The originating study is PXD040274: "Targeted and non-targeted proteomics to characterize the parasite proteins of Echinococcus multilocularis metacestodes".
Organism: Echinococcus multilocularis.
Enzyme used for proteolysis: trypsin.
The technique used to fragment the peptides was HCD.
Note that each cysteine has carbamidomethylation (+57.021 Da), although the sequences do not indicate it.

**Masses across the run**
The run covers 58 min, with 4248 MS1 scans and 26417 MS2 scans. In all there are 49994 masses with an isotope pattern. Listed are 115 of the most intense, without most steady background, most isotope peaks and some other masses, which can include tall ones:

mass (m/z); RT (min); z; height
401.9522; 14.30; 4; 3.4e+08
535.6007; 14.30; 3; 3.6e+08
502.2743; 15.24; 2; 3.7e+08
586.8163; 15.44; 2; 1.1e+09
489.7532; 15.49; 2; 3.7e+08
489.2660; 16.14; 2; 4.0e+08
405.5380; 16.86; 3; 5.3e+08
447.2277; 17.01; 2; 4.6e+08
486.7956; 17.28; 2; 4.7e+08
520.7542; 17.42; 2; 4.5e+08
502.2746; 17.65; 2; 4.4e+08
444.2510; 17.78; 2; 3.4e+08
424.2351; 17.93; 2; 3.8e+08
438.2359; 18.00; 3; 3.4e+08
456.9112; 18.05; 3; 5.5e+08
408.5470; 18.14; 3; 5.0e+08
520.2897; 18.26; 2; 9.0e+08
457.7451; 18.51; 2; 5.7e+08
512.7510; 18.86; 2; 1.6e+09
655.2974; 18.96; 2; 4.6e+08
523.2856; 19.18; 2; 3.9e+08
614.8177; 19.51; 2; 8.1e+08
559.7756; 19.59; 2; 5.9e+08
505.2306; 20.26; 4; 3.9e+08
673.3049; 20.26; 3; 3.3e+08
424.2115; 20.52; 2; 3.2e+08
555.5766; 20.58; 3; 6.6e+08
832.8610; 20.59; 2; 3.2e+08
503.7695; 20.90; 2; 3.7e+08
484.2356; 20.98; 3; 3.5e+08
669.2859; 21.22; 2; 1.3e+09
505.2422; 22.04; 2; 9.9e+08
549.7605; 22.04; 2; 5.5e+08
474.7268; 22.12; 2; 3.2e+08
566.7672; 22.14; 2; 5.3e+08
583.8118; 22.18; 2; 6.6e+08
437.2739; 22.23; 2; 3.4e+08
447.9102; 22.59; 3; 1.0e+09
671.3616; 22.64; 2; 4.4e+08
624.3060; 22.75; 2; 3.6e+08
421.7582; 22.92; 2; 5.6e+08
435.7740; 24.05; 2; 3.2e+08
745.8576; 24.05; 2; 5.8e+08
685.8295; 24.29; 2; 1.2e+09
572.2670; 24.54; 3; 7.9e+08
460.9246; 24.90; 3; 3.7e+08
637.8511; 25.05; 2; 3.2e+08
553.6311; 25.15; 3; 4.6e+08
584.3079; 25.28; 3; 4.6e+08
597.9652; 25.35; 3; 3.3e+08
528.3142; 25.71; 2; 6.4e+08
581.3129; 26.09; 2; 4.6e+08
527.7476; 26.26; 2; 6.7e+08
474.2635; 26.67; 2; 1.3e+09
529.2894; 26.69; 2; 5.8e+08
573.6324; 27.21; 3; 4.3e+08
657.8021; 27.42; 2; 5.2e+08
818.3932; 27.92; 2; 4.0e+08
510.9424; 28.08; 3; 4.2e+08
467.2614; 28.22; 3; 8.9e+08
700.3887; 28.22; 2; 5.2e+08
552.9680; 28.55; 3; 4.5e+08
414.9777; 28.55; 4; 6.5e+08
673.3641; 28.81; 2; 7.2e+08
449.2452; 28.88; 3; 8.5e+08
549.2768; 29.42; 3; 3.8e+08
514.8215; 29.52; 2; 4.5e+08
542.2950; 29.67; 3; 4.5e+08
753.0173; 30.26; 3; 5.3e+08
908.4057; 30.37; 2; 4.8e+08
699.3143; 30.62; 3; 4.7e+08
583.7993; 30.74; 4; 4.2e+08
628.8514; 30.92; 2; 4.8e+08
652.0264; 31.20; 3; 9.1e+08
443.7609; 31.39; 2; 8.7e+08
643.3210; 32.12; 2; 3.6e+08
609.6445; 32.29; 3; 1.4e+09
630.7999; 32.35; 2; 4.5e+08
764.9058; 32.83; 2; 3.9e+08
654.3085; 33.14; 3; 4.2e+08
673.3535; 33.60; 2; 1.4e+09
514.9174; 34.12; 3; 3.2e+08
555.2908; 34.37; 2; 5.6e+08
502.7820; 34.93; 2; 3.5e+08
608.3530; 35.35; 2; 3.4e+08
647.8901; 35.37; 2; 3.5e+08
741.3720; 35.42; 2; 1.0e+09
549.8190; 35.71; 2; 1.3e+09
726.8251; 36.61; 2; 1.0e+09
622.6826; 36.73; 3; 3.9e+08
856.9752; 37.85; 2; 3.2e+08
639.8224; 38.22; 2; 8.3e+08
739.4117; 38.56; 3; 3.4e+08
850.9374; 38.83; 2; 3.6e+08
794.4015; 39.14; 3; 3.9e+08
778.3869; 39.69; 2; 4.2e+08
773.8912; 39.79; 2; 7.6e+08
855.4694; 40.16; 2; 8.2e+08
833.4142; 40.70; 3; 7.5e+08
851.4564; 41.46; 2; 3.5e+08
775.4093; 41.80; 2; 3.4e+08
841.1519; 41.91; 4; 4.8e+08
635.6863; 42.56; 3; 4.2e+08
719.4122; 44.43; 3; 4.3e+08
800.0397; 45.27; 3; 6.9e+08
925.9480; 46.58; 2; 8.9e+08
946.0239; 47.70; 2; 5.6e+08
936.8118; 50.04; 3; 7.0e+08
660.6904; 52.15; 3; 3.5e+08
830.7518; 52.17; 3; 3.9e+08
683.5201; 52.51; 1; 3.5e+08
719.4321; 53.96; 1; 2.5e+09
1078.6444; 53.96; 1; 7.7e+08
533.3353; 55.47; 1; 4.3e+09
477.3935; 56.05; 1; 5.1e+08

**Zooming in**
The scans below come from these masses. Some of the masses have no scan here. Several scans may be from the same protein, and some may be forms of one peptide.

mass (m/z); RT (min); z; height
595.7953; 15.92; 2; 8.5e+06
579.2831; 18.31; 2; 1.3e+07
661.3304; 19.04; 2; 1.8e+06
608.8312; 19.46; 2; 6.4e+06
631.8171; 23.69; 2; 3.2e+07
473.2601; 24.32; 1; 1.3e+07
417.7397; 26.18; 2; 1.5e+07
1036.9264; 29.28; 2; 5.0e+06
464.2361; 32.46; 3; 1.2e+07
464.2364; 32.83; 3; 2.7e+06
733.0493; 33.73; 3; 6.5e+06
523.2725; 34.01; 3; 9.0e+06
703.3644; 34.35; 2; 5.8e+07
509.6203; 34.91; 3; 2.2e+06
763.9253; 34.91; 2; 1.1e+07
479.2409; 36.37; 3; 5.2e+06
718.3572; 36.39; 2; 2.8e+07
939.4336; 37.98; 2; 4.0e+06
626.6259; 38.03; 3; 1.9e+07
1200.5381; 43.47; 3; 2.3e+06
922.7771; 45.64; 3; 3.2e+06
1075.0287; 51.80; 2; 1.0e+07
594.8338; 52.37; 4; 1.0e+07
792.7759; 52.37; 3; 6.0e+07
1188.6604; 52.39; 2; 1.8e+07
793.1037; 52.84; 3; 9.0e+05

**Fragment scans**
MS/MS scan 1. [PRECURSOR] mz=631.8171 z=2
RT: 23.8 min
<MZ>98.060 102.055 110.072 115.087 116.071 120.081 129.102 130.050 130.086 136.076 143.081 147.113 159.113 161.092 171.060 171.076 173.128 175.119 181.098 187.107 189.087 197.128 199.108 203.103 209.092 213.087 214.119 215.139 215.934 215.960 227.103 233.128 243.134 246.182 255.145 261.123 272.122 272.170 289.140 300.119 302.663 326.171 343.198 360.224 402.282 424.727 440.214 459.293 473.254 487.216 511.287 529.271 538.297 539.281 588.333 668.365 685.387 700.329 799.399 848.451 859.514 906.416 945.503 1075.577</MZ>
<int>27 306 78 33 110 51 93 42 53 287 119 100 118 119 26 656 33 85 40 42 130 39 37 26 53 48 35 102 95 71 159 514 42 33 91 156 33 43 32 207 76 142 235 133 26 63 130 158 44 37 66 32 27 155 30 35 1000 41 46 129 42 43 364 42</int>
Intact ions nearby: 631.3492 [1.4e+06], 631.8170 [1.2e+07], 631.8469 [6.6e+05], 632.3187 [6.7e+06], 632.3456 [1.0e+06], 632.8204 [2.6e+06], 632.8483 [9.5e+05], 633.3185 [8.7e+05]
Ranking:
1. STEPYPEVNVK	very strong
Labelled peaks: 102.055 [immonium E], 129.102 [y1-H2O], 130.086 [y1-NH3], 136.076 [immonium Y], 147.113 [y1], 161.092 [a2], 171.076 [b2-H2O], 189.087 [b2], 199.108 [internal EP-CO], 209.092 [internal EP-H2O], 214.119 [internal VN], 227.103 [internal EP], 233.128 [internal PY-CO], 246.182 [y2], 261.123 [internal PY], 300.119 [b3-H2O], 326.171 [internal PEV], 343.198 [y6 2+], 360.224 [y3], 424.727 [y7 2+], 440.214 [internal PEVN], 459.293 [y4], 473.254 [y8 2+], 487.216 [internal EPYP], 539.281 [internal PEVNV], 588.333 [y5], 668.365 [y6-NH3], 685.387 [y6], 700.329 [internal PYPEVN], 848.451 [y7], 945.503 [y8]

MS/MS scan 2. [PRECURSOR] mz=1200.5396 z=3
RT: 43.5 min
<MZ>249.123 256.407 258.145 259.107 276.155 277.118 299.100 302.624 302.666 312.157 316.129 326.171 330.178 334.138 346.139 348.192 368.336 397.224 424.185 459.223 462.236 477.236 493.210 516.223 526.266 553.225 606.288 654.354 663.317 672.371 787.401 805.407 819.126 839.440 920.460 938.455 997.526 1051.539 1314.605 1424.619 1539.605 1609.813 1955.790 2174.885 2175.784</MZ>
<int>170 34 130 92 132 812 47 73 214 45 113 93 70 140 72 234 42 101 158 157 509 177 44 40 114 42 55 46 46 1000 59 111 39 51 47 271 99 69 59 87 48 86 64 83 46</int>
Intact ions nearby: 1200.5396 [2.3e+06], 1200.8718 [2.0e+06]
Ranking:
1. SIFEFEGYANDDDDEELPERETPIDPIWEK at M+1	strong
Labelled peaks: 249.123 [internal FE-CO], 258.145 [y2-H2O], 259.107 [internal FE-H2O], 276.155 [y2], 277.118 [internal FE], 316.129 [internal WE], 326.171 [internal PID], 330.178 [b3-H2O], 334.138 [internal FEG], 348.192 [b3], 397.224 [internal PIW], 424.185 [internal FEF], 459.223 [b4-H2O], 462.236 [y3], 477.236 [b4], 526.266 [internal PIWE], 553.225 [internal FEFE], 606.288 [b5-H2O], 654.354 [y5-H2O], 672.371 [y5], 787.401 [y6], 805.407 [y13 2+], 997.526 [y8], 1609.813 [y13]

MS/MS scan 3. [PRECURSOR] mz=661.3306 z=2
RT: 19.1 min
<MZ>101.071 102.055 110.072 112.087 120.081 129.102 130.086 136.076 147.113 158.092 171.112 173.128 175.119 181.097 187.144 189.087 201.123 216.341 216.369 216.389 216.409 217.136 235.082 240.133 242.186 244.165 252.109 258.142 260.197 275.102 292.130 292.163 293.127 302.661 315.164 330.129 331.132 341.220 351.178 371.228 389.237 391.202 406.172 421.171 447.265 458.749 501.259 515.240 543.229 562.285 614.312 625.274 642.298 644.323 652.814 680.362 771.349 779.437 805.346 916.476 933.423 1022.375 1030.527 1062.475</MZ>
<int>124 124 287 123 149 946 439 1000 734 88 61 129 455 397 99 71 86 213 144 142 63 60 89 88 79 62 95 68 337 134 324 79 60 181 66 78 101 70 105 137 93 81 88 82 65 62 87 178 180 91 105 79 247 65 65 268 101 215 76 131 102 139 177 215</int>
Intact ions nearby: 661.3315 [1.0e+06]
Ranking:
1. YQNHVYQELK	very strong
Labelled peaks: 101.071 [immonium Q], 102.055 [immonium E], 110.072 [immonium H], 129.102 [y1-H2O], 130.086 [y1-NH3], 136.076 [immonium Y], 147.113 [y1], 242.186 [y2-H2O], 252.109 [internal NH], 260.197 [y2], 275.102 [b2-NH3], 292.130 [b2], 351.178 [internal NHV], 371.228 [y3-H2O], 389.237 [y3], 406.172 [b3], 421.171 [internal YQE], 458.749 [y7 2+], 515.240 [a4], 543.229 [b4], 625.274 [b5-NH3], 642.298 [b5], 652.814 [precursor-NH3 2+], 680.362 [y5], 779.437 [y6], 916.476 [y7], 933.423 [b7], 1030.527 [y8], 1062.475 [b8]

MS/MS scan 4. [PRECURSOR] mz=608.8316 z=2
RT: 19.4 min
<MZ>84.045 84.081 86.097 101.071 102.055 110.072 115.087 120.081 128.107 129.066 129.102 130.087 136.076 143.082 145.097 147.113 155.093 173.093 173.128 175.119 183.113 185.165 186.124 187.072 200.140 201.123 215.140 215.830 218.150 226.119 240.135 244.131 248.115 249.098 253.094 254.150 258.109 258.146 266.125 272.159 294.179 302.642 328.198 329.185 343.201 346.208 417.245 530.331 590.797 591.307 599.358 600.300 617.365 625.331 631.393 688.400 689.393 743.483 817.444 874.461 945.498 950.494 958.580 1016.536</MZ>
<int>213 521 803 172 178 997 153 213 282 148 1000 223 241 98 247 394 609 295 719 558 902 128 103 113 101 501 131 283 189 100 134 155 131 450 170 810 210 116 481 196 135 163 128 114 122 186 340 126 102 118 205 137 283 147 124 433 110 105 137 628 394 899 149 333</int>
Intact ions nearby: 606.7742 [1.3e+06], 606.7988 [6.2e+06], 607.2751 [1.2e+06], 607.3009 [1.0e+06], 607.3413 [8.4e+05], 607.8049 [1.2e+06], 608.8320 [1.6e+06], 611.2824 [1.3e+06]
Ranking:
1. VTAAGEASLAQAK	very strong
Labelled peaks: 84.045 [immonium E-H2O], 84.081 [immonium K-NH3], 86.097 [immonium L/I], 101.071 [immonium Q], 102.055 [immonium E], 115.087 [internal AA-CO], 129.066 [internal AG], 129.102 [y1-H2O], 130.087 [y1-NH3], 143.082 [internal AA], 145.097 [internal TA-CO], 147.113 [y1], 173.093 [internal TA], 173.128 [a2], 183.113 [b2-H2O], 187.072 [internal GE], 200.140 [y2-H2O], 201.123 [b2], 218.150 [y2], 226.119 [internal TAA-H2O], 244.131 [internal TAA], 254.150 [b3-H2O], 258.109 [internal AGE], 272.159 [b3], 328.198 [y3-H2O], 329.185 [y3-NH3], 343.201 [b4], 346.208 [y3], 417.245 [y4], 530.331 [y5], 599.358 [y6-H2O], 600.300 [b7], 617.365 [y6], 688.400 [y7], 817.444 [y8], 874.461 [y9], 945.498 [y10], 1016.536 [y11]

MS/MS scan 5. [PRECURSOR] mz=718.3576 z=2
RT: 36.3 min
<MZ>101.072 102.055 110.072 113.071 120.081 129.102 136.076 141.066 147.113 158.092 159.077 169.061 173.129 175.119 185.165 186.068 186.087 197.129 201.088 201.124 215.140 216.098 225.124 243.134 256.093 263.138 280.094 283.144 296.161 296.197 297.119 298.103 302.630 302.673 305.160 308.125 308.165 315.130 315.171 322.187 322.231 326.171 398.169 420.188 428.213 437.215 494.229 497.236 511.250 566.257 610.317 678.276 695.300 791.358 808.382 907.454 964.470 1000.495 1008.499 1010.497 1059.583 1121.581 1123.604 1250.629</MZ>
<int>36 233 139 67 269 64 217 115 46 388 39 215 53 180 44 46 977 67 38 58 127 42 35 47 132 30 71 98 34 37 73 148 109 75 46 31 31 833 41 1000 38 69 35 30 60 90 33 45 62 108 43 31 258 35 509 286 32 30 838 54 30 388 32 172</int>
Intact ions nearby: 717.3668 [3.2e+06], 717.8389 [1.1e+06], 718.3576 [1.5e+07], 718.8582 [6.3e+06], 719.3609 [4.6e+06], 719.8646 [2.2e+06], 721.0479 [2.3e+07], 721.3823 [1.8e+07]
Ranking:
1. NAEITVIEEDFR	very strong
Labelled peaks: 102.055 [immonium E], 120.081 [immonium F], 158.092 [a2], 169.061 [b2-NH3], 173.129 [internal TV-CO], 175.119 [y1], 186.087 [b2], 197.129 [internal IT-H2O], 201.088 [internal AE], 201.124 [internal TV], 215.140 [internal IT], 225.124 [internal EI-H2O], 243.134 [internal EI], 297.119 [b3-H2O], 298.103 [b3-NH3], 305.160 [y2-NH3], 315.130 [b3], 322.187 [y2], 420.188 [y3-NH3], 428.213 [b4], 437.215 [y3], 511.250 [b5-H2O], 566.257 [y4], 610.317 [b6-H2O], 678.276 [y5-NH3], 695.300 [y5], 791.358 [y6-NH3], 808.382 [y6], 907.454 [y7], 1008.499 [y8], 1121.581 [y9], 1250.629 [y10]

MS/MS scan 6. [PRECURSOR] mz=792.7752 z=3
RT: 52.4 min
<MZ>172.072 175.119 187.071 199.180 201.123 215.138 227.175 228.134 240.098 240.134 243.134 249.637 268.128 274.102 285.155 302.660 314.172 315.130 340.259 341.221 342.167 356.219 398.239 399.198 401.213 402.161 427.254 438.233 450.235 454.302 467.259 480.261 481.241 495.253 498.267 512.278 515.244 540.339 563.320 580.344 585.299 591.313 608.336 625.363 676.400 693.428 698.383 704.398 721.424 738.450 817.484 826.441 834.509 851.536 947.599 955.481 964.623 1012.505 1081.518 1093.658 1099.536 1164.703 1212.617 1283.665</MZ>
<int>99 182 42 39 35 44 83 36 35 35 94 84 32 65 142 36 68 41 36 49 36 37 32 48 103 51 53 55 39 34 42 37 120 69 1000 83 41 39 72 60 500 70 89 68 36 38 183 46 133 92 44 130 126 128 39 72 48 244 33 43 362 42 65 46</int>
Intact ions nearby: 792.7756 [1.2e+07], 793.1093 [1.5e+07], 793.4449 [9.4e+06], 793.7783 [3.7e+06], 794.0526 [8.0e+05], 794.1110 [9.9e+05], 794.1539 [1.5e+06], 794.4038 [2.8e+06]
Ranking:
1. NGLNLLLLLEAISGEQLSPPER	very strong
Labelled peaks: 172.072 [b2], 175.119 [y1], 187.071 [internal GE], 199.180 [internal LL-CO], 201.123 [internal IS], 215.138 [internal LE-CO], 227.175 [internal LL], 228.134 [internal LN], 243.134 [internal LE], 249.637 [y4 2+], 268.128 [b3-NH3], 274.102 [internal SGE], 285.155 [b3], 314.172 [internal LEA], 315.130 [internal GEQ], 340.259 [internal LLL], 356.219 [internal LLE], 398.239 [internal GLNL], 399.198 [b4], 401.213 [y3], 402.161 [internal SGEQ], 427.254 [internal LLEA], 454.302 [internal LNLL], 481.241 [y4-NH3], 495.253 [b5-NH3], 498.267 [y4], 512.278 [b5], 585.299 [y5], 608.336 [b6-NH3], 625.363 [b6], 698.383 [y6], 721.424 [b7-NH3], 738.450 [b7], 826.441 [y7], 834.509 [b8-NH3], 851.536 [b8], 947.599 [b9-NH3], 955.481 [y8], 964.623 [b9], 1012.505 [y9], 1081.518 [y10-H2O], 1093.658 [b10], 1099.536 [y10], 1164.703 [b11], 1212.617 [y11], 1283.665 [y12]

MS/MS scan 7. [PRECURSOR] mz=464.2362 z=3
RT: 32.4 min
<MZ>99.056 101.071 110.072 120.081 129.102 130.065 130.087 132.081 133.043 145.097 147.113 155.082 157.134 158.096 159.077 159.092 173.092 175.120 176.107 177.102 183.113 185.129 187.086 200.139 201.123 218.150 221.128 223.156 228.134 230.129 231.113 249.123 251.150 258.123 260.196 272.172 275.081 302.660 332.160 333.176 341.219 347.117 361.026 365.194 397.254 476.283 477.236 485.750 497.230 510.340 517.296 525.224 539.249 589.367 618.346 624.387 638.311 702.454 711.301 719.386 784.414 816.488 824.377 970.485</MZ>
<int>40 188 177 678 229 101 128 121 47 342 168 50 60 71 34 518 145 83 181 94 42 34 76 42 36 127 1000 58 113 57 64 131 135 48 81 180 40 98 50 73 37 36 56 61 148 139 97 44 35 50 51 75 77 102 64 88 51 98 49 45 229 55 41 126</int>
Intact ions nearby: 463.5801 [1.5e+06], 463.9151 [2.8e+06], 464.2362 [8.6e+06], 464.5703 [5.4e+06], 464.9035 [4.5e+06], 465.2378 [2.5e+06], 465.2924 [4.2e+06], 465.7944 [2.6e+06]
Ranking:
1. TFTAWCNLHLK	very strong
Labelled peaks: 110.072 [immonium H], 120.081 [immonium F], 129.102 [y1-H2O], 130.087 [y1-NH3], 133.043 [immonium C(cam)], 145.097 [internal TA-CO], 147.113 [y1], 155.082 [internal TA-H2O], 159.092 [immonium W], 173.092 [internal TA], 200.139 [internal NL-CO], 221.128 [a2], 223.156 [internal LH-CO], 228.134 [internal NL], 230.129 [internal AW-CO], 231.113 [b2-H2O], 249.123 [b2], 251.150 [internal LH], 258.123 [internal AW], 260.196 [y2], 275.081 [internal CN], 332.160 [b3-H2O], 347.117 [internal WC], 365.194 [internal NLH], 397.254 [y3], 477.236 [y7-NH3 2+], 485.750 [y7 2+], 510.340 [y4], 525.224 [internal CNLH], 624.387 [y5], 784.414 [y6], 970.485 [y7]

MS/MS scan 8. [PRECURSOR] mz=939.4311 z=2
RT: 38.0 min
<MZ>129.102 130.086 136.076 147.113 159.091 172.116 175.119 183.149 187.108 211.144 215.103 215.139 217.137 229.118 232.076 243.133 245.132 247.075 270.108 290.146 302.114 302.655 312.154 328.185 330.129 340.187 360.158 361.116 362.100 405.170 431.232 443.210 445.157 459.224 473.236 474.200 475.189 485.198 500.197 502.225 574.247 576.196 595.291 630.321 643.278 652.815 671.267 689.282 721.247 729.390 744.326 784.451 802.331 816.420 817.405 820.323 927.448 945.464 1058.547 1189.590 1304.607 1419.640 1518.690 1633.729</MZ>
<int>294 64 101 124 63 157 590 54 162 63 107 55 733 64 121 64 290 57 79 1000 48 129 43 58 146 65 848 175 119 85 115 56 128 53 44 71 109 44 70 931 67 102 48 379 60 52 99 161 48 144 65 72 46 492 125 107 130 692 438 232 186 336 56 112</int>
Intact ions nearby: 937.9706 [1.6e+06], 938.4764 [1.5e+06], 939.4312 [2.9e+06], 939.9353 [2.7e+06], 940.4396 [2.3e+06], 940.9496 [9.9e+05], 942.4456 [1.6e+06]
Ranking:
1. MLDVDDMIESVKPDDR	very strong
Labelled peaks: 175.119 [y1], 187.108 [internal SV], 215.103 [internal DV], 215.139 [internal IE-CO], 217.137 [a2], 229.118 [internal LD], 243.133 [internal IE], 245.132 [b2], 247.075 [internal DM], 290.146 [y2], 328.185 [internal LDV], 330.129 [internal DVD], 360.158 [b3], 362.100 [internal DDM], 405.170 [y3], 431.232 [a4], 443.210 [internal LDVD], 445.157 [internal DVDD], 459.224 [b4], 473.236 [y8 2+], 475.189 [internal DDMI], 485.198 [y4-NH3], 502.225 [y4], 574.247 [b5], 595.291 [y10 2+], 630.321 [y5], 652.815 [y11 2+], 671.267 [b6-H2O], 689.282 [b6], 729.390 [y6], 816.420 [y7], 820.323 [b7], 927.448 [y8-H2O], 945.464 [y8], 1058.547 [y9], 1189.590 [y10], 1304.607 [y11], 1419.640 [y12], 1518.690 [y13], 1633.729 [y14]

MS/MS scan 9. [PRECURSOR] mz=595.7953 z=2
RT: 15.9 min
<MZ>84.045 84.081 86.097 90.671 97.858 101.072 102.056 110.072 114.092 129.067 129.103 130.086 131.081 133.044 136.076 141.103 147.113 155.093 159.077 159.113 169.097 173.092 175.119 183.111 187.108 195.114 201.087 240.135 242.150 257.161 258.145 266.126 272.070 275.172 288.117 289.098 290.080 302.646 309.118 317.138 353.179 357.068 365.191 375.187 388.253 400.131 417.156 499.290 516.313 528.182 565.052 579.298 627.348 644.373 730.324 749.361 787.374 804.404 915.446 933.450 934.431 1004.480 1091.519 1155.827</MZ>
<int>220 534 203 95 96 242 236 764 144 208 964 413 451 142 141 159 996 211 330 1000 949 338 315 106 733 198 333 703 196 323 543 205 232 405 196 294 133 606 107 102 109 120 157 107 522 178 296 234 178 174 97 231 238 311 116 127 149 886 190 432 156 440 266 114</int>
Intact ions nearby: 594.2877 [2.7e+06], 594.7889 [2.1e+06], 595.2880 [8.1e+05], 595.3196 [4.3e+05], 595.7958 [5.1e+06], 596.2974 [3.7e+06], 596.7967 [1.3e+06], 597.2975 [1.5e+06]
Ranking:
1. VSAECQQLQK	very strong
Labelled peaks: 84.045 [immonium E-H2O], 84.081 [immonium K-NH3], 86.097 [immonium L/I], 101.072 [immonium Q], 102.056 [immonium E], 129.103 [y1-H2O], 130.086 [y1-NH3], 131.081 [internal SA-CO], 133.044 [immonium C(cam)], 147.113 [y1], 159.077 [internal SA], 159.113 [a2], 169.097 [b2-H2O], 173.092 [internal AE-CO], 187.108 [b2], 201.087 [internal AE], 240.135 [b3-H2O], 242.150 [internal QL], 257.161 [y2-H2O], 258.145 [b3], 272.070 [internal EC-H2O], 275.172 [y2], 288.117 [internal SAE], 289.098 [internal CQ], 290.080 [internal EC], 388.253 [y3], 417.156 [internal CQQ], 499.290 [y4-NH3], 516.313 [y4], 627.348 [y5-NH3], 644.373 [y5], 787.374 [y6-NH3], 804.404 [y6], 915.446 [y7-H2O], 933.450 [y7], 1004.480 [y8], 1091.519 [y9]

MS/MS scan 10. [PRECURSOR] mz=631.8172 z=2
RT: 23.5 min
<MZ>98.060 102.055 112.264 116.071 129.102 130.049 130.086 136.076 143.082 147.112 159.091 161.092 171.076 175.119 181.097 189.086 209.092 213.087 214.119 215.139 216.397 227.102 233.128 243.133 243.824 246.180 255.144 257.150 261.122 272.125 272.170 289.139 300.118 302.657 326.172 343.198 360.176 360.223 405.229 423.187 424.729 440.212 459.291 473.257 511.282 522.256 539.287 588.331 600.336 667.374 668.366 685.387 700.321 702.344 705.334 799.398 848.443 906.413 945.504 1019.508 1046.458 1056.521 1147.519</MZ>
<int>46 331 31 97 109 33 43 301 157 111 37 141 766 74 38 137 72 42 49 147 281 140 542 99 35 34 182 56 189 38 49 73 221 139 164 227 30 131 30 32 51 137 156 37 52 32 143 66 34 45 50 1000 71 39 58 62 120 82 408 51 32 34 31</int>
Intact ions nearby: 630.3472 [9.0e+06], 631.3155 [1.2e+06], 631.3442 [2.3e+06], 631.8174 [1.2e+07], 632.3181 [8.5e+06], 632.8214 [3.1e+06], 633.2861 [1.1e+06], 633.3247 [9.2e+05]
The same precursor as scan 1 and at about the same time. The peaks in common include scan 1's y4, y5, y6, y6 2+, y7, y7 2+, y8 and y8 2+.
Ranking:
1. STEPYPEVNVK	very strong
Labelled peaks: 102.055 [immonium E], 129.102 [y1-H2O], 130.086 [y1-NH3], 136.076 [immonium Y], 147.112 [y1], 161.092 [a2], 171.076 [b2-H2O], 189.086 [b2], 209.092 [internal EP-H2O], 214.119 [internal VN], 227.102 [internal EP], 233.128 [internal PY-CO], 246.180 [y2], 261.122 [internal PY], 300.118 [b3-H2O], 326.172 [internal PEV], 343.198 [y6 2+], 360.223 [y3], 424.729 [y7 2+], 440.212 [internal PEVN], 459.291 [y4], 473.257 [y8 2+], 588.331 [y5], 667.374 [y6-H2O], 668.366 [y6-NH3], 685.387 [y6], 848.443 [y7], 945.504 [y8], 1056.521 [y9-H2O]

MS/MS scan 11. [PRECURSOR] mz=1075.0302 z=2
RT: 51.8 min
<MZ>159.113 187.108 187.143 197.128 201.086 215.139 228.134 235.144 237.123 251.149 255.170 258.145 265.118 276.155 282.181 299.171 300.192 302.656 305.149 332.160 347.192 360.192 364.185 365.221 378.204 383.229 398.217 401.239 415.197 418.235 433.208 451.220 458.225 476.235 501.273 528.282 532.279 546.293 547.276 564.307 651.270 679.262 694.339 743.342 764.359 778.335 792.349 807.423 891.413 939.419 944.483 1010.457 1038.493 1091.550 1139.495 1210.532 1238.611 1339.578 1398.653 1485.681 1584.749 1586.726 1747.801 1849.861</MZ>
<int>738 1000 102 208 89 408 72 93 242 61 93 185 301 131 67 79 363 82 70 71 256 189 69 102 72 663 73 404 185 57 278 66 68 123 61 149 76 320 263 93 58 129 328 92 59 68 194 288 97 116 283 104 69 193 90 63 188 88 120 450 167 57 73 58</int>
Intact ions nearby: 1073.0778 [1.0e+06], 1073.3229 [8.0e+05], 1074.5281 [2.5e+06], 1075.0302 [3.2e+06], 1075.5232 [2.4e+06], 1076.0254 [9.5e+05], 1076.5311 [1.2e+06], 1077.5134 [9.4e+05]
Ranking:
1. SVITYVSCFFHLFAEAEK at M+1	very strong
Labelled peaks: 159.113 [a2], 187.108 [b2], 187.143 [internal IT-CO], 197.128 [internal IT-H2O], 201.086 [internal AE], 215.139 [internal IT], 237.123 [internal TY-CO], 251.149 [internal HL], 258.145 [y2-H2O], 265.118 [internal TY], 276.155 [y2], 282.181 [b3-H2O], 300.192 [b3], 347.192 [y3], 360.192 [internal ITY-H2O], 364.185 [internal TYV], 378.204 [internal ITY], 383.229 [b4-H2O], 398.217 [internal FHL], 401.239 [b4], 451.220 [internal TYVS], 458.225 [y4-H2O], 476.235 [y4], 546.293 [b5-H2O], 547.276 [y5], 564.307 [b5], 694.339 [y6], 743.342 [y12 2+], 807.423 [y7], 944.483 [y8], 1091.550 [y9], 1238.611 [y10], 1398.653 [y11], 1485.681 [y12], 1584.749 [y13], 1747.801 [y14]

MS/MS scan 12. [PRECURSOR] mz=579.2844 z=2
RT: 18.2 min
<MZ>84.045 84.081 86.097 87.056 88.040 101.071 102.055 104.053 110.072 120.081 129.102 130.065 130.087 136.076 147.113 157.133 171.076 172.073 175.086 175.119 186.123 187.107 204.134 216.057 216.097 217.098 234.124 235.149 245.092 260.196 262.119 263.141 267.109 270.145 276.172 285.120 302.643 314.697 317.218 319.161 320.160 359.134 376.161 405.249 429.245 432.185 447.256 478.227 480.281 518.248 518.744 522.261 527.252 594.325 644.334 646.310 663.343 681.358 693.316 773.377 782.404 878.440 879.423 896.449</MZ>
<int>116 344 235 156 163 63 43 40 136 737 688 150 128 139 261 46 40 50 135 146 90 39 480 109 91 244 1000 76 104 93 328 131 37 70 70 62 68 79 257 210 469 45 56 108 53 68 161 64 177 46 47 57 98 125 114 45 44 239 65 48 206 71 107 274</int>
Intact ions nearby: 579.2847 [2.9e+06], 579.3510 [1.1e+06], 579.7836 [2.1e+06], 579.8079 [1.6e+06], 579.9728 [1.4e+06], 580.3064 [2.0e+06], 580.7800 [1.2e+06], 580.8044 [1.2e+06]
Ranking:
1. NFNTSFKDGK	very strong
Labelled peaks: 84.081 [immonium K-NH3], 87.056 [a1], 88.040 [immonium D], 120.081 [immonium F], 129.102 [y1-H2O], 130.087 [y1-NH3], 147.113 [y1], 186.123 [y2-H2O], 187.107 [y2-NH3], 204.134 [y2], 216.097 [internal NT], 234.124 [a2], 245.092 [b2-NH3], 262.119 [b2], 276.172 [internal FK], 319.161 [y3], 359.134 [b3-NH3], 376.161 [b3], 429.245 [y4-H2O], 447.256 [y4], 478.227 [internal SFKD], 522.261 [y9 2+], 594.325 [y5], 663.343 [y6-H2O], 681.358 [y6], 782.404 [y7], 878.440 [y8-H2O], 879.423 [y8-NH3], 896.449 [y8]

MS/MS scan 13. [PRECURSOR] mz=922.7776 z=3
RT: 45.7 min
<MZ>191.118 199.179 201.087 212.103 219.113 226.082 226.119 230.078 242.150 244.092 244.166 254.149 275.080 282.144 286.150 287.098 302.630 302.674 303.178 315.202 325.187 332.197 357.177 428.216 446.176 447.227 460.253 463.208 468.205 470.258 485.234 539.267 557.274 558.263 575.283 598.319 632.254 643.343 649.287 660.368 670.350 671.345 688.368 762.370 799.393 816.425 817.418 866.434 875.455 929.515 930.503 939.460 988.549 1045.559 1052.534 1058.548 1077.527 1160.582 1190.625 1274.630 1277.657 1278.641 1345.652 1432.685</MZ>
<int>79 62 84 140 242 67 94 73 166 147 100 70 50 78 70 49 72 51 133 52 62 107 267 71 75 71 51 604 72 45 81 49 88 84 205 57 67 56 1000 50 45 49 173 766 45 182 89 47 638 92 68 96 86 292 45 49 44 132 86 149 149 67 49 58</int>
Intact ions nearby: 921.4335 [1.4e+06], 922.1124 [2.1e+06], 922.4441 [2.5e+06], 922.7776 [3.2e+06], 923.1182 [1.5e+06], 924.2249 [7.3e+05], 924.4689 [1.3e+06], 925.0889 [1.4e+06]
Ranking:
1. FAIQDIQIENCSANDGLLLWCQR at M+2	strong
2. FAIQDIQIEN(+0.98)CSANDGLLLWCQR at M+1	very weak
Labelled peaks (top candidate): 191.118 [a2], 219.113 [b2], 230.078 [internal ND], 242.150 [internal IQ], 244.092 [internal QD], 275.080 [internal NC], 286.150 [y2-NH3], 287.098 [internal NDG], 303.178 [y2], 332.197 [b3], 357.177 [internal IQD], 428.216 [internal AIQD], 460.253 [b4], 463.208 [y3], 470.258 [internal IQDI], 485.234 [internal QDIQ], 557.274 [b5-H2O], 575.283 [b5], 649.287 [y4], 660.368 [a6], 670.350 [b6-H2O], 671.345 [b6-NH3], 688.368 [b6], 762.370 [y5], 799.393 [b7-NH3], 816.425 [b7], 875.455 [y6], 929.515 [b8], 1045.559 [y8], 1058.548 [b9], 1160.582 [y9], 1274.630 [y10]

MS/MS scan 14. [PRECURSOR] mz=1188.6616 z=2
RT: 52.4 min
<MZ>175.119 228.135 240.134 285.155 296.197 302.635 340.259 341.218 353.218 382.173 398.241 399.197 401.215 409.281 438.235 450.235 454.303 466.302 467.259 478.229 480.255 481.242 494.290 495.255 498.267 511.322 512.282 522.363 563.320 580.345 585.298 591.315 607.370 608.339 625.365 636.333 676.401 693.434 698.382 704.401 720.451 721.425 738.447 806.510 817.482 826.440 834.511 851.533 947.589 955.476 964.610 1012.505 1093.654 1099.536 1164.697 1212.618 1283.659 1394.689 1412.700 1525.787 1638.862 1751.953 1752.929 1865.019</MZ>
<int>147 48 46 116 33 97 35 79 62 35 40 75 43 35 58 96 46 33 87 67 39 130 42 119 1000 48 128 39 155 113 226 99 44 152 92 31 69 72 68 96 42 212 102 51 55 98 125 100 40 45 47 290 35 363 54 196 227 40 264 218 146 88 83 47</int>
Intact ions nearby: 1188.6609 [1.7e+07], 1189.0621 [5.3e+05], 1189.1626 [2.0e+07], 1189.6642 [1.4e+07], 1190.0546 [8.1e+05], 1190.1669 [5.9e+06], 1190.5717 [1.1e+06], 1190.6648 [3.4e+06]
Same neutral mass as scan 6, at another charge and at about the same time. Shared peaks include scan 6's y5, y6, y7, y8, y9, y10, y11 and y12.
Ranking:
1. NGLNLLLLLEAISGEQLSPPER	very strong
Labelled peaks: 175.119 [y1], 228.135 [internal LN], 285.155 [b3], 340.259 [internal LLL], 341.218 [internal LNL], 382.173 [b4-NH3], 398.241 [internal GLNL], 399.197 [b4], 401.215 [y3], 454.303 [internal LNLL], 480.255 [y4-H2O], 481.242 [y4-NH3], 495.255 [b5-NH3], 498.267 [y4], 512.282 [b5], 585.298 [y5], 608.339 [b6-NH3], 625.365 [b6], 698.382 [y6], 721.425 [b7-NH3], 738.447 [b7], 826.440 [y7], 834.511 [b8-NH3], 851.533 [b8], 947.589 [b9-NH3], 955.476 [y8], 964.610 [b9], 1012.505 [y9], 1093.654 [b10], 1099.536 [y10], 1164.697 [b11], 1212.618 [y11], 1283.659 [y12], 1394.689 [y13-H2O], 1412.700 [y13], 1525.787 [y14], 1638.862 [y15], 1751.953 [y16], 1865.019 [y17]

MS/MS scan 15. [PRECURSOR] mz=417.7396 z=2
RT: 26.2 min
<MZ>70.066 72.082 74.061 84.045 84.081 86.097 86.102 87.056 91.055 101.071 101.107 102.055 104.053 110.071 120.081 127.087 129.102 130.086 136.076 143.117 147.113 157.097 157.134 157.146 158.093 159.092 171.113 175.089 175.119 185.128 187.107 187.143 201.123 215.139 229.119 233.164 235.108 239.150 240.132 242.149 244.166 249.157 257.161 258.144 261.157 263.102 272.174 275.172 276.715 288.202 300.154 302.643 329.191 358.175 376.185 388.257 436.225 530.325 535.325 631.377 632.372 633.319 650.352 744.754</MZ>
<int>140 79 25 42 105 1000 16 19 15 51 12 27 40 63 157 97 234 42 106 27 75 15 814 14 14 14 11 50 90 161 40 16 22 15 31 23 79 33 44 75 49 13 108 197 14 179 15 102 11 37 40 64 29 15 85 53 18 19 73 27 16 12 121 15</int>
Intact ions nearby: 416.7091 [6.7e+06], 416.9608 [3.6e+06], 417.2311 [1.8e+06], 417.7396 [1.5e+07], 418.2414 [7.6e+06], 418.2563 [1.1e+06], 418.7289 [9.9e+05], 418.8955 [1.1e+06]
Ranking:
1. ALDFIQK	very strong
Labelled peaks: 84.045 [immonium Q-NH3], 84.081 [immonium K-NH3], 86.097 [immonium L/I], 101.071 [immonium Q], 101.107 [immonium K], 120.081 [immonium F], 129.102 [y1-H2O], 130.086 [y1-NH3], 147.113 [y1], 157.134 [a2], 185.128 [b2], 201.123 [internal LD-CO], 229.119 [internal LD], 235.108 [internal DF-CO], 242.149 [internal IQ], 257.161 [y2-H2O], 258.144 [y2-NH3], 263.102 [internal DF], 275.172 [y2], 300.154 [b3], 376.185 [internal LDF], 388.257 [y3], 535.325 [y4], 633.319 [y5-NH3], 650.352 [y5]

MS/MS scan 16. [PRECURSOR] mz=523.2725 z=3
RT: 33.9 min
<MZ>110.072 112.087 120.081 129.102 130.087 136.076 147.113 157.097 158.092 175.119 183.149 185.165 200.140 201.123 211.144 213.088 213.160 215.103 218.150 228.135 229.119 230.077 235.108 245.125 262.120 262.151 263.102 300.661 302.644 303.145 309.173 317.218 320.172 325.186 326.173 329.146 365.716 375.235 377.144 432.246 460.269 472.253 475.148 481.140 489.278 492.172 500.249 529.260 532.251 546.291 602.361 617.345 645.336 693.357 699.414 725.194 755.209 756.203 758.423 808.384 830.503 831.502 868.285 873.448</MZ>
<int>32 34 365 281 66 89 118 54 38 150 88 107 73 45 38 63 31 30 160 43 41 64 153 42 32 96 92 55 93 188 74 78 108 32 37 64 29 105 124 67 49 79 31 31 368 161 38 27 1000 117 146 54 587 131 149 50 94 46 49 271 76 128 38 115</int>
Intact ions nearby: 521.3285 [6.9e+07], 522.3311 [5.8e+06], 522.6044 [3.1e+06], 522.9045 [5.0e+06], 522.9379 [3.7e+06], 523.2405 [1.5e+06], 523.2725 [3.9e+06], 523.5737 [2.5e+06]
Ranking:
1. YRPDLLDFNDVAK at M+2	very strong
Labelled peaks: 112.087 [immonium R-NH3], 120.081 [immonium F], 129.102 [y1-H2O], 130.087 [y1-NH3], 136.076 [immonium Y], 147.113 [y1], 200.140 [y2-H2O], 201.123 [y2-NH3], 213.088 [internal PD], 215.103 [internal DV], 218.150 [y2], 229.119 [internal DL], 230.077 [internal ND], 235.108 [internal DF-CO], 262.120 [internal FN], 263.102 [internal DF], 303.145 [b2-NH3], 317.218 [y3], 320.172 [b2], 326.173 [internal PDL], 329.146 [internal NDV], 377.144 [internal DFN], 432.246 [y4], 492.172 [internal DFND], 529.260 [y5-NH3], 532.251 [b4], 546.291 [y5], 617.345 [a5], 645.336 [b5], 693.357 [y6], 758.423 [b6], 808.384 [y7], 873.448 [b7]

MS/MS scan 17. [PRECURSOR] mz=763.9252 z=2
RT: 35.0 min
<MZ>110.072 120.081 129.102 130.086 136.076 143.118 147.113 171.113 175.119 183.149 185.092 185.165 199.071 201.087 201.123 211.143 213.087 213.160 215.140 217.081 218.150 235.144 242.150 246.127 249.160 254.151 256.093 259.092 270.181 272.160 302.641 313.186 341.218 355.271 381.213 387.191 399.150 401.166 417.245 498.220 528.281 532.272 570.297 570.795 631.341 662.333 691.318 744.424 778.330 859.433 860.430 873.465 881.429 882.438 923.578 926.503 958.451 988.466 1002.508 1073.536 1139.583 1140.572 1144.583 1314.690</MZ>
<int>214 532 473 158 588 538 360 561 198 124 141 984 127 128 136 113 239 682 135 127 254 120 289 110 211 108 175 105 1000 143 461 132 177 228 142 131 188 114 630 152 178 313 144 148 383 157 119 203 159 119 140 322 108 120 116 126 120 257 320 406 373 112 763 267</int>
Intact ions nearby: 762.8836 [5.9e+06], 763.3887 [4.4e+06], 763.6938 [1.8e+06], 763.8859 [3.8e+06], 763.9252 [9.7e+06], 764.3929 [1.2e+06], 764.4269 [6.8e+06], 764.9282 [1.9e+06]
Ranking:
1. LVGIAAEEIVDGNVK	very strong
Labelled peaks: 129.102 [y1-H2O], 130.086 [y1-NH3], 147.113 [y1], 185.165 [a2], 201.087 [internal AE], 213.160 [b2], 242.150 [internal GIA], 259.092 [internal EE], 270.181 [b3], 313.186 [internal GIAA], 341.218 [internal VGIA], 401.166 [internal AAEE], 417.245 [y4], 532.272 [y5], 631.341 [y6], 744.424 [y7], 873.465 [y8], 1002.508 [y9], 1073.536 [y10], 1144.583 [y11], 1314.690 [y13]
Probably co-isolated: LGTDPDADVIFYAK/2 at m/z 762.88, with 171.113 [b2], 218.150 [y2], 272.160 [b3], 381.213 [y3], 528.281 [y4], 926.503 [y8]

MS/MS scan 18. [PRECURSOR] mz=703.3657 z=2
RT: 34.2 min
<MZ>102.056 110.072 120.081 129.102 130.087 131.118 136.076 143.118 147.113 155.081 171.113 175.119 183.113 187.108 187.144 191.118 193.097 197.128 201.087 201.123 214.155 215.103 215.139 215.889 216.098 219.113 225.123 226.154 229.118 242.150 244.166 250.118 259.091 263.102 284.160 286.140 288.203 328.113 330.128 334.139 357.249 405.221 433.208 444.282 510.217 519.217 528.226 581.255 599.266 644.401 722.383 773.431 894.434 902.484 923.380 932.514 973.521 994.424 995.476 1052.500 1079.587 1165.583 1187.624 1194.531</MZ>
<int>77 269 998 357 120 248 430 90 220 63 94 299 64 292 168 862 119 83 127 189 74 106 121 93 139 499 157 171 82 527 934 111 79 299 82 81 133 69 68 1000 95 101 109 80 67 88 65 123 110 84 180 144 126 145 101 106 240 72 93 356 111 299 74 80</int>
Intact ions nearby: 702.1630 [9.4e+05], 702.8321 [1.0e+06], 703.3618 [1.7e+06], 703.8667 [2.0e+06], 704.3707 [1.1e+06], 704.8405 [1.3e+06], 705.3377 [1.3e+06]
Ranking:
1. AFDVAEESLSIPK	very strong
Labelled peaks: 102.056 [immonium E], 120.081 [immonium F], 129.102 [y1-H2O], 130.087 [y1-NH3], 143.118 [internal VA-CO], 147.113 [y1], 171.113 [internal VA], 183.113 [internal SL-H2O], 187.108 [internal DV-CO], 191.118 [a2], 201.087 [internal AE], 201.123 [internal SL], 215.103 [internal DV], 219.113 [b2], 226.154 [y2-H2O], 244.166 [y2], 259.091 [internal EE], 263.102 [internal FD], 286.140 [internal DVA], 330.128 [internal AEE], 334.139 [b3], 357.249 [y3], 433.208 [b4], 444.282 [y4], 644.401 [y6], 902.484 [y8], 973.521 [y9], 1187.624 [y11]

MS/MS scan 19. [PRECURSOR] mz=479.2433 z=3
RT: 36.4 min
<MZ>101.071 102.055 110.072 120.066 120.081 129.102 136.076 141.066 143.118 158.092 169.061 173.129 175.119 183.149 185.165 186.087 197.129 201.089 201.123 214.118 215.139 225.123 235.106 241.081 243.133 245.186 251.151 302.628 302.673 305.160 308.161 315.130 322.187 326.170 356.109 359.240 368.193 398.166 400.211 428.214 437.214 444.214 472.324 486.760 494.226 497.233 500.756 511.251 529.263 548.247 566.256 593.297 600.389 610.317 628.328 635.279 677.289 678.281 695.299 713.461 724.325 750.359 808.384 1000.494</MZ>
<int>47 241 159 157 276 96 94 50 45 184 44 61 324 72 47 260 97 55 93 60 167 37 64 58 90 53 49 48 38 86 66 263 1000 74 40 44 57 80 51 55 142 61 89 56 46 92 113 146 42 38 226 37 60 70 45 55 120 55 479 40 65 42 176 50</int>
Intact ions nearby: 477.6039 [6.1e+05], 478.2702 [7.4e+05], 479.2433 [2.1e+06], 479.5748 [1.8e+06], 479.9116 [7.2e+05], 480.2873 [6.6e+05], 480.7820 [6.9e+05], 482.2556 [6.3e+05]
Same neutral mass as scan 5, in a different charge state and at about the same time. Recurring here: that scan's b3, b4, y1, y2, y3, y4, y5 and y6.
Ranking:
1. NAEITVIEEDFR	strong
Labelled peaks: 102.055 [immonium E], 120.081 [immonium F], 158.092 [a2], 169.061 [b2-NH3], 173.129 [internal TV-CO], 175.119 [y1], 186.087 [b2], 197.129 [internal IT-H2O], 201.123 [internal TV], 215.139 [internal IT], 225.123 [internal EI-H2O], 243.133 [internal EI], 305.160 [y2-NH3], 315.130 [b3], 322.187 [y2], 428.214 [b4], 437.214 [y3], 511.251 [b5-H2O], 529.263 [b5], 548.247 [y4-H2O], 566.256 [y4], 610.317 [b6-H2O], 628.328 [b6], 677.289 [y5-H2O], 695.299 [y5], 808.384 [y6]

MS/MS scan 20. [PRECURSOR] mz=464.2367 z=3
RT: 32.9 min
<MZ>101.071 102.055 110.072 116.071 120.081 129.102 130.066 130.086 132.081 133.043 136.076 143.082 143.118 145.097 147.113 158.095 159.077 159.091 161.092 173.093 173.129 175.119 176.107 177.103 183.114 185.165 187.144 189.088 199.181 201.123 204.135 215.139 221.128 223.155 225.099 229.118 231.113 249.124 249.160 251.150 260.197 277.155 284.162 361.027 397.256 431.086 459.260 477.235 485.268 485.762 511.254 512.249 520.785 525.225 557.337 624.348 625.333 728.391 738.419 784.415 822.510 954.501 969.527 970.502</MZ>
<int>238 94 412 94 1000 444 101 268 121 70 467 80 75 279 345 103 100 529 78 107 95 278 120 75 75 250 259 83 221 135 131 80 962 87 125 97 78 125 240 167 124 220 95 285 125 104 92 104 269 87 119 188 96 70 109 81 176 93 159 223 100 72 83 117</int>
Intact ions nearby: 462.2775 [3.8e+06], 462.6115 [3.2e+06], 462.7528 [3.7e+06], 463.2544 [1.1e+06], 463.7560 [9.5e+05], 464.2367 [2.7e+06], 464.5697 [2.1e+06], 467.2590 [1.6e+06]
Same precursor as scan 7 and at about the same time. Recurring here: that scan's b2, y1, y2, y3, y6 and y7.
Ranking:
1. TFTAWCNLHLK	very strong
Labelled peaks: 110.072 [immonium H], 120.081 [immonium F], 129.102 [y1-H2O], 130.086 [y1-NH3], 133.043 [immonium C(cam)], 147.113 [y1], 159.091 [immonium W], 221.128 [a2], 231.113 [b2-H2O], 249.124 [b2], 260.197 [y2], 397.256 [y3], 477.235 [y7-NH3 2+], 525.225 [internal CNLH], 784.415 [y6], 970.502 [y7]

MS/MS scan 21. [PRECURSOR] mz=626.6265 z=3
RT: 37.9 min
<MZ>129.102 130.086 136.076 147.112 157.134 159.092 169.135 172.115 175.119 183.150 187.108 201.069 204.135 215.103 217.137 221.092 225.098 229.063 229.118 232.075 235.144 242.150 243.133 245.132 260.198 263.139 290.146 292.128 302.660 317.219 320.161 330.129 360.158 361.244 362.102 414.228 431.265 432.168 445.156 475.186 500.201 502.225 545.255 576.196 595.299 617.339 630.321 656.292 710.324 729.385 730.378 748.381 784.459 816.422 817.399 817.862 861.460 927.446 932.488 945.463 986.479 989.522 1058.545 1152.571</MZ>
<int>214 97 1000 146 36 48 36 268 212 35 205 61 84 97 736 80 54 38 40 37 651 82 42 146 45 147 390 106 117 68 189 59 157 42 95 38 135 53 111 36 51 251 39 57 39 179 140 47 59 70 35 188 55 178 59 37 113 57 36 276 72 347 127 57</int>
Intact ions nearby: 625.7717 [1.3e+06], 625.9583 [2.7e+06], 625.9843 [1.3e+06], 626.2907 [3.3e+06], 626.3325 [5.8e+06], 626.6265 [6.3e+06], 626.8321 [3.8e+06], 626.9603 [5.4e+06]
Same neutral mass as scan 8, at another charge and at about the same time. Shared peaks include that scan's y2, y4, y5, y6, y7, y8, y9 and y10 2+.
Ranking:
1. MLDVDDMIESVKPDDR	very strong
Labelled peaks: 175.119 [y1], 217.137 [a2], 245.132 [b2], 290.146 [y2], 330.129 [internal DVD], 360.158 [b3], 362.102 [internal DDM], 445.156 [internal DVDD], 475.186 [internal DDMI], 502.225 [y4], 595.299 [y10 2+], 630.321 [y5], 710.324 [y12 2+], 729.385 [y6], 816.422 [y7], 927.446 [y8-H2O], 945.463 [y8], 1058.545 [y9]

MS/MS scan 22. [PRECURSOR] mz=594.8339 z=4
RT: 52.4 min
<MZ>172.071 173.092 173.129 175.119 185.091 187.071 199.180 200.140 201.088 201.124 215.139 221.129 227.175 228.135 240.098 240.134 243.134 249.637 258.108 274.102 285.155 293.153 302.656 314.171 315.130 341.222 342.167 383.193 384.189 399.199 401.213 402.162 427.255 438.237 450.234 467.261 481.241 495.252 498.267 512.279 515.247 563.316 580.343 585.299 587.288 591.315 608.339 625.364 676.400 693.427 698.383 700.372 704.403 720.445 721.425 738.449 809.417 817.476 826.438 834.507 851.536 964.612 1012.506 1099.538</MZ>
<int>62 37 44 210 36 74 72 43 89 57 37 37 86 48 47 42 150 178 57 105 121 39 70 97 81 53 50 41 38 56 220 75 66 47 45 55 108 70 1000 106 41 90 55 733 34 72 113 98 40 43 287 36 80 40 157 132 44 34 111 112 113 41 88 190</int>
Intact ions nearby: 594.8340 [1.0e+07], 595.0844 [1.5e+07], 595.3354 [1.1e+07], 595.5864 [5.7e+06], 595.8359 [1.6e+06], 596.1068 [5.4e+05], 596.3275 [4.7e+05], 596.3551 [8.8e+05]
The same neutral mass as scan 14, in a different charge state and at about the same time. Shared peaks include that scan's y1, y3, y4, y5, y6, y7, y9 and y10.
Ranking:
1. NGLNLLLLLEAISGEQLSPPER	very strong
Labelled peaks: 172.071 [b2], 173.092 [internal EA-CO], 173.129 [internal IS-CO], 175.119 [y1], 185.091 [internal SP], 187.071 [internal GE], 199.180 [internal LL-CO], 200.140 [internal LN-CO], 201.088 [internal EA], 201.124 [internal IS], 215.139 [internal LE-CO], 227.175 [internal LL], 228.135 [internal LN], 240.098 [internal EQ-H2O], 243.134 [internal LE], 249.637 [y4 2+], 258.108 [internal EQ], 274.102 [internal SGE], 285.155 [b3], 293.153 [y5 2+], 314.171 [internal LEA], 315.130 [internal GEQ], 384.189 [y3-NH3], 399.199 [b4], 401.213 [y3], 402.162 [internal SGEQ], 427.255 [internal LLEA], 481.241 [y4-NH3], 495.252 [b5-NH3], 498.267 [y4], 512.279 [b5], 585.299 [y5], 608.339 [b6-NH3], 625.364 [b6], 698.383 [y6], 720.445 [b7-H2O], 721.425 [b7-NH3], 738.449 [b7], 809.417 [y7-NH3], 826.438 [y7], 834.507 [b8-NH3], 851.536 [b8], 964.612 [b9], 1012.506 [y9], 1099.538 [y10]

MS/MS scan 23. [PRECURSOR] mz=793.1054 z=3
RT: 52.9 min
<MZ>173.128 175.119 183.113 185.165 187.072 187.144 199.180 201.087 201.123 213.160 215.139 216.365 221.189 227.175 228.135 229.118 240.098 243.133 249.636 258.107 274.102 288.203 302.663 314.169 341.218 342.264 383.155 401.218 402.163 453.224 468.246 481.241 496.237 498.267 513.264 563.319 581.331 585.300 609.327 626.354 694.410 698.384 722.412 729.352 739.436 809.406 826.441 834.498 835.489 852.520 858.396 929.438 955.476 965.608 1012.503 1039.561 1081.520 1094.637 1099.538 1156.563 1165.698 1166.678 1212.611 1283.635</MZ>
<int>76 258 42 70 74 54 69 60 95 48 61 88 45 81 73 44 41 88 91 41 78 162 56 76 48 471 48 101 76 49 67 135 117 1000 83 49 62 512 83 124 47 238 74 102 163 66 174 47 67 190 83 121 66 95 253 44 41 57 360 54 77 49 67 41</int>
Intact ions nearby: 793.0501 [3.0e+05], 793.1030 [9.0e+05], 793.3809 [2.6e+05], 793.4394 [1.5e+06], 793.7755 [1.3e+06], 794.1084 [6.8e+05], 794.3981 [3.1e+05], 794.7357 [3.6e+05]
Ranking:
1. N(+0.98)GLNLLLLLEAISGEQLSPPER	weak
2. NGLN(+0.98)LLLLLEAISGEQLSPPER	very weak
Labelled peaks (top candidate): 173.128 [internal IS-CO], 175.119 [y1], 183.113 [internal IS-H2O], 187.072 [internal GE], 199.180 [internal LL-CO], 201.087 [internal EA], 201.123 [internal IS], 215.139 [internal LE-CO], 227.175 [internal LL], 228.135 [internal LN], 240.098 [internal EQ-H2O], 243.133 [internal LE], 249.636 [y4 2+], 258.107 [internal EQ], 274.102 [internal SGE], 314.169 [internal LEA], 341.218 [internal LNL], 383.155 [b4-NH3], 401.218 [y3], 402.163 [internal SGEQ], 481.241 [y4-NH3], 496.237 [b5-NH3], 498.267 [y4], 513.264 [b5], 585.300 [y5], 609.327 [b6-NH3], 626.354 [b6], 698.384 [y6], 722.412 [b7-NH3], 739.436 [b7], 809.406 [y7-NH3], 826.441 [y7], 834.498 [b8-H2O], 835.489 [b8-NH3], 852.520 [b8], 955.476 [y8], 965.608 [b9], 1012.503 [y9], 1081.520 [y10-H2O], 1094.637 [b10], 1099.538 [y10], 1165.698 [b11], 1212.611 [y11], 1283.635 [y12]

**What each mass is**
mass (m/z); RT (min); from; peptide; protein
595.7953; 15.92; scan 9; VSAECQQLQK; Endoplasmic reticulum transmembrane protein (A0A068Y220)
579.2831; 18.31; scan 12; NFNTSFKDGK; Alpha actinin sarcomeric (A0A068Y8Y2)
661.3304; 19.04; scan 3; YQNHVYQELK; Endoplasmic reticulum transmembrane protein (A0A068Y220)
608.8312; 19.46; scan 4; VTAAGEASLAQAK; Endoplasmic reticulum transmembrane protein (A0A068Y220)
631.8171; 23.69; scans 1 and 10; STEPYPEVNVK; Alpha actinin sarcomeric (A0A068Y8Y2)
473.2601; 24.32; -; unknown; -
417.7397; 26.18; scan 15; ALDFIQK; Alpha actinin sarcomeric (A0A068Y8Y2)
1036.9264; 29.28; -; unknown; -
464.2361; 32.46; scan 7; TFTAWCNLHLK; Alpha actinin sarcomeric (A0A068Y8Y2)
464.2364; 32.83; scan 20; TFTAWCNLHLK; Alpha actinin sarcomeric (A0A068Y8Y2)
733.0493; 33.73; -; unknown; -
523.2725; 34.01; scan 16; YRPDLLDFNDVAK at M+2; Alpha actinin sarcomeric (A0A068Y8Y2)
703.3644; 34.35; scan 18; AFDVAEESLSIPK; Alpha actinin sarcomeric (A0A068Y8Y2)
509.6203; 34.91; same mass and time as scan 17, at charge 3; LVGIAAEEIVDGNVK; Alpha actinin sarcomeric (A0A068Y8Y2)
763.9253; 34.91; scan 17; LVGIAAEEIVDGNVK; Alpha actinin sarcomeric (A0A068Y8Y2)
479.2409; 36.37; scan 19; NAEITVIEEDFR; Alpha actinin sarcomeric (A0A068Y8Y2)
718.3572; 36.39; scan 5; NAEITVIEEDFR; Alpha actinin sarcomeric (A0A068Y8Y2)
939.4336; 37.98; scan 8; MLDVDDMIESVKPDDR; Alpha actinin sarcomeric (A0A068Y8Y2)
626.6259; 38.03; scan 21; MLDVDDMIESVKPDDR; Alpha actinin sarcomeric (A0A068Y8Y2)
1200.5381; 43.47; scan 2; SIFEFEGYANDDDDEELPERETPIDPIWEK at M+1; Alpha actinin sarcomeric (A0A068Y8Y2)
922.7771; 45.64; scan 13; FAIQDIQIENCSANDGLLLWCQR at M+2; Alpha actinin sarcomeric (A0A068Y8Y2)
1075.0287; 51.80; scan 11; SVITYVSCFFHLFAEAEK at M+1; Alpha actinin sarcomeric (A0A068Y8Y2)
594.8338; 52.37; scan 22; NGLNLLLLLEAISGEQLSPPER; Alpha actinin sarcomeric (A0A068Y8Y2)
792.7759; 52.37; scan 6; NGLNLLLLLEAISGEQLSPPER; Alpha actinin sarcomeric (A0A068Y8Y2)
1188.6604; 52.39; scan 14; NGLNLLLLLEAISGEQLSPPER; Alpha actinin sarcomeric (A0A068Y8Y2)
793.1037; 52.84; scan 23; N(+0.98)GLNLLLLLEAISGEQLSPPER (site uncertain); Alpha actinin sarcomeric (A0A068Y8Y2)

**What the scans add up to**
- Scans 1, 2, 5, 6, 7, 8, 10, 11, 12, 13, 14, 15, 16, 17, 18, 19, 20, 21, 22 and 23: 13 peptides of Alpha actinin sarcomeric (EmuJ_000856100, A0A068Y8Y2). These scans cover residues 15-44, 49-59, 62-95, 109-115, 120-134, 147-190, 199-211 and 221-267 of its 958 residues.
- Scans 3, 4 and 9: 3 peptides of Endoplasmic reticulum transmembrane protein (EmuJ_000353300, A0A068Y220). These scans cover residues 72-81, 132-144 and 214-223 of its 238 residues.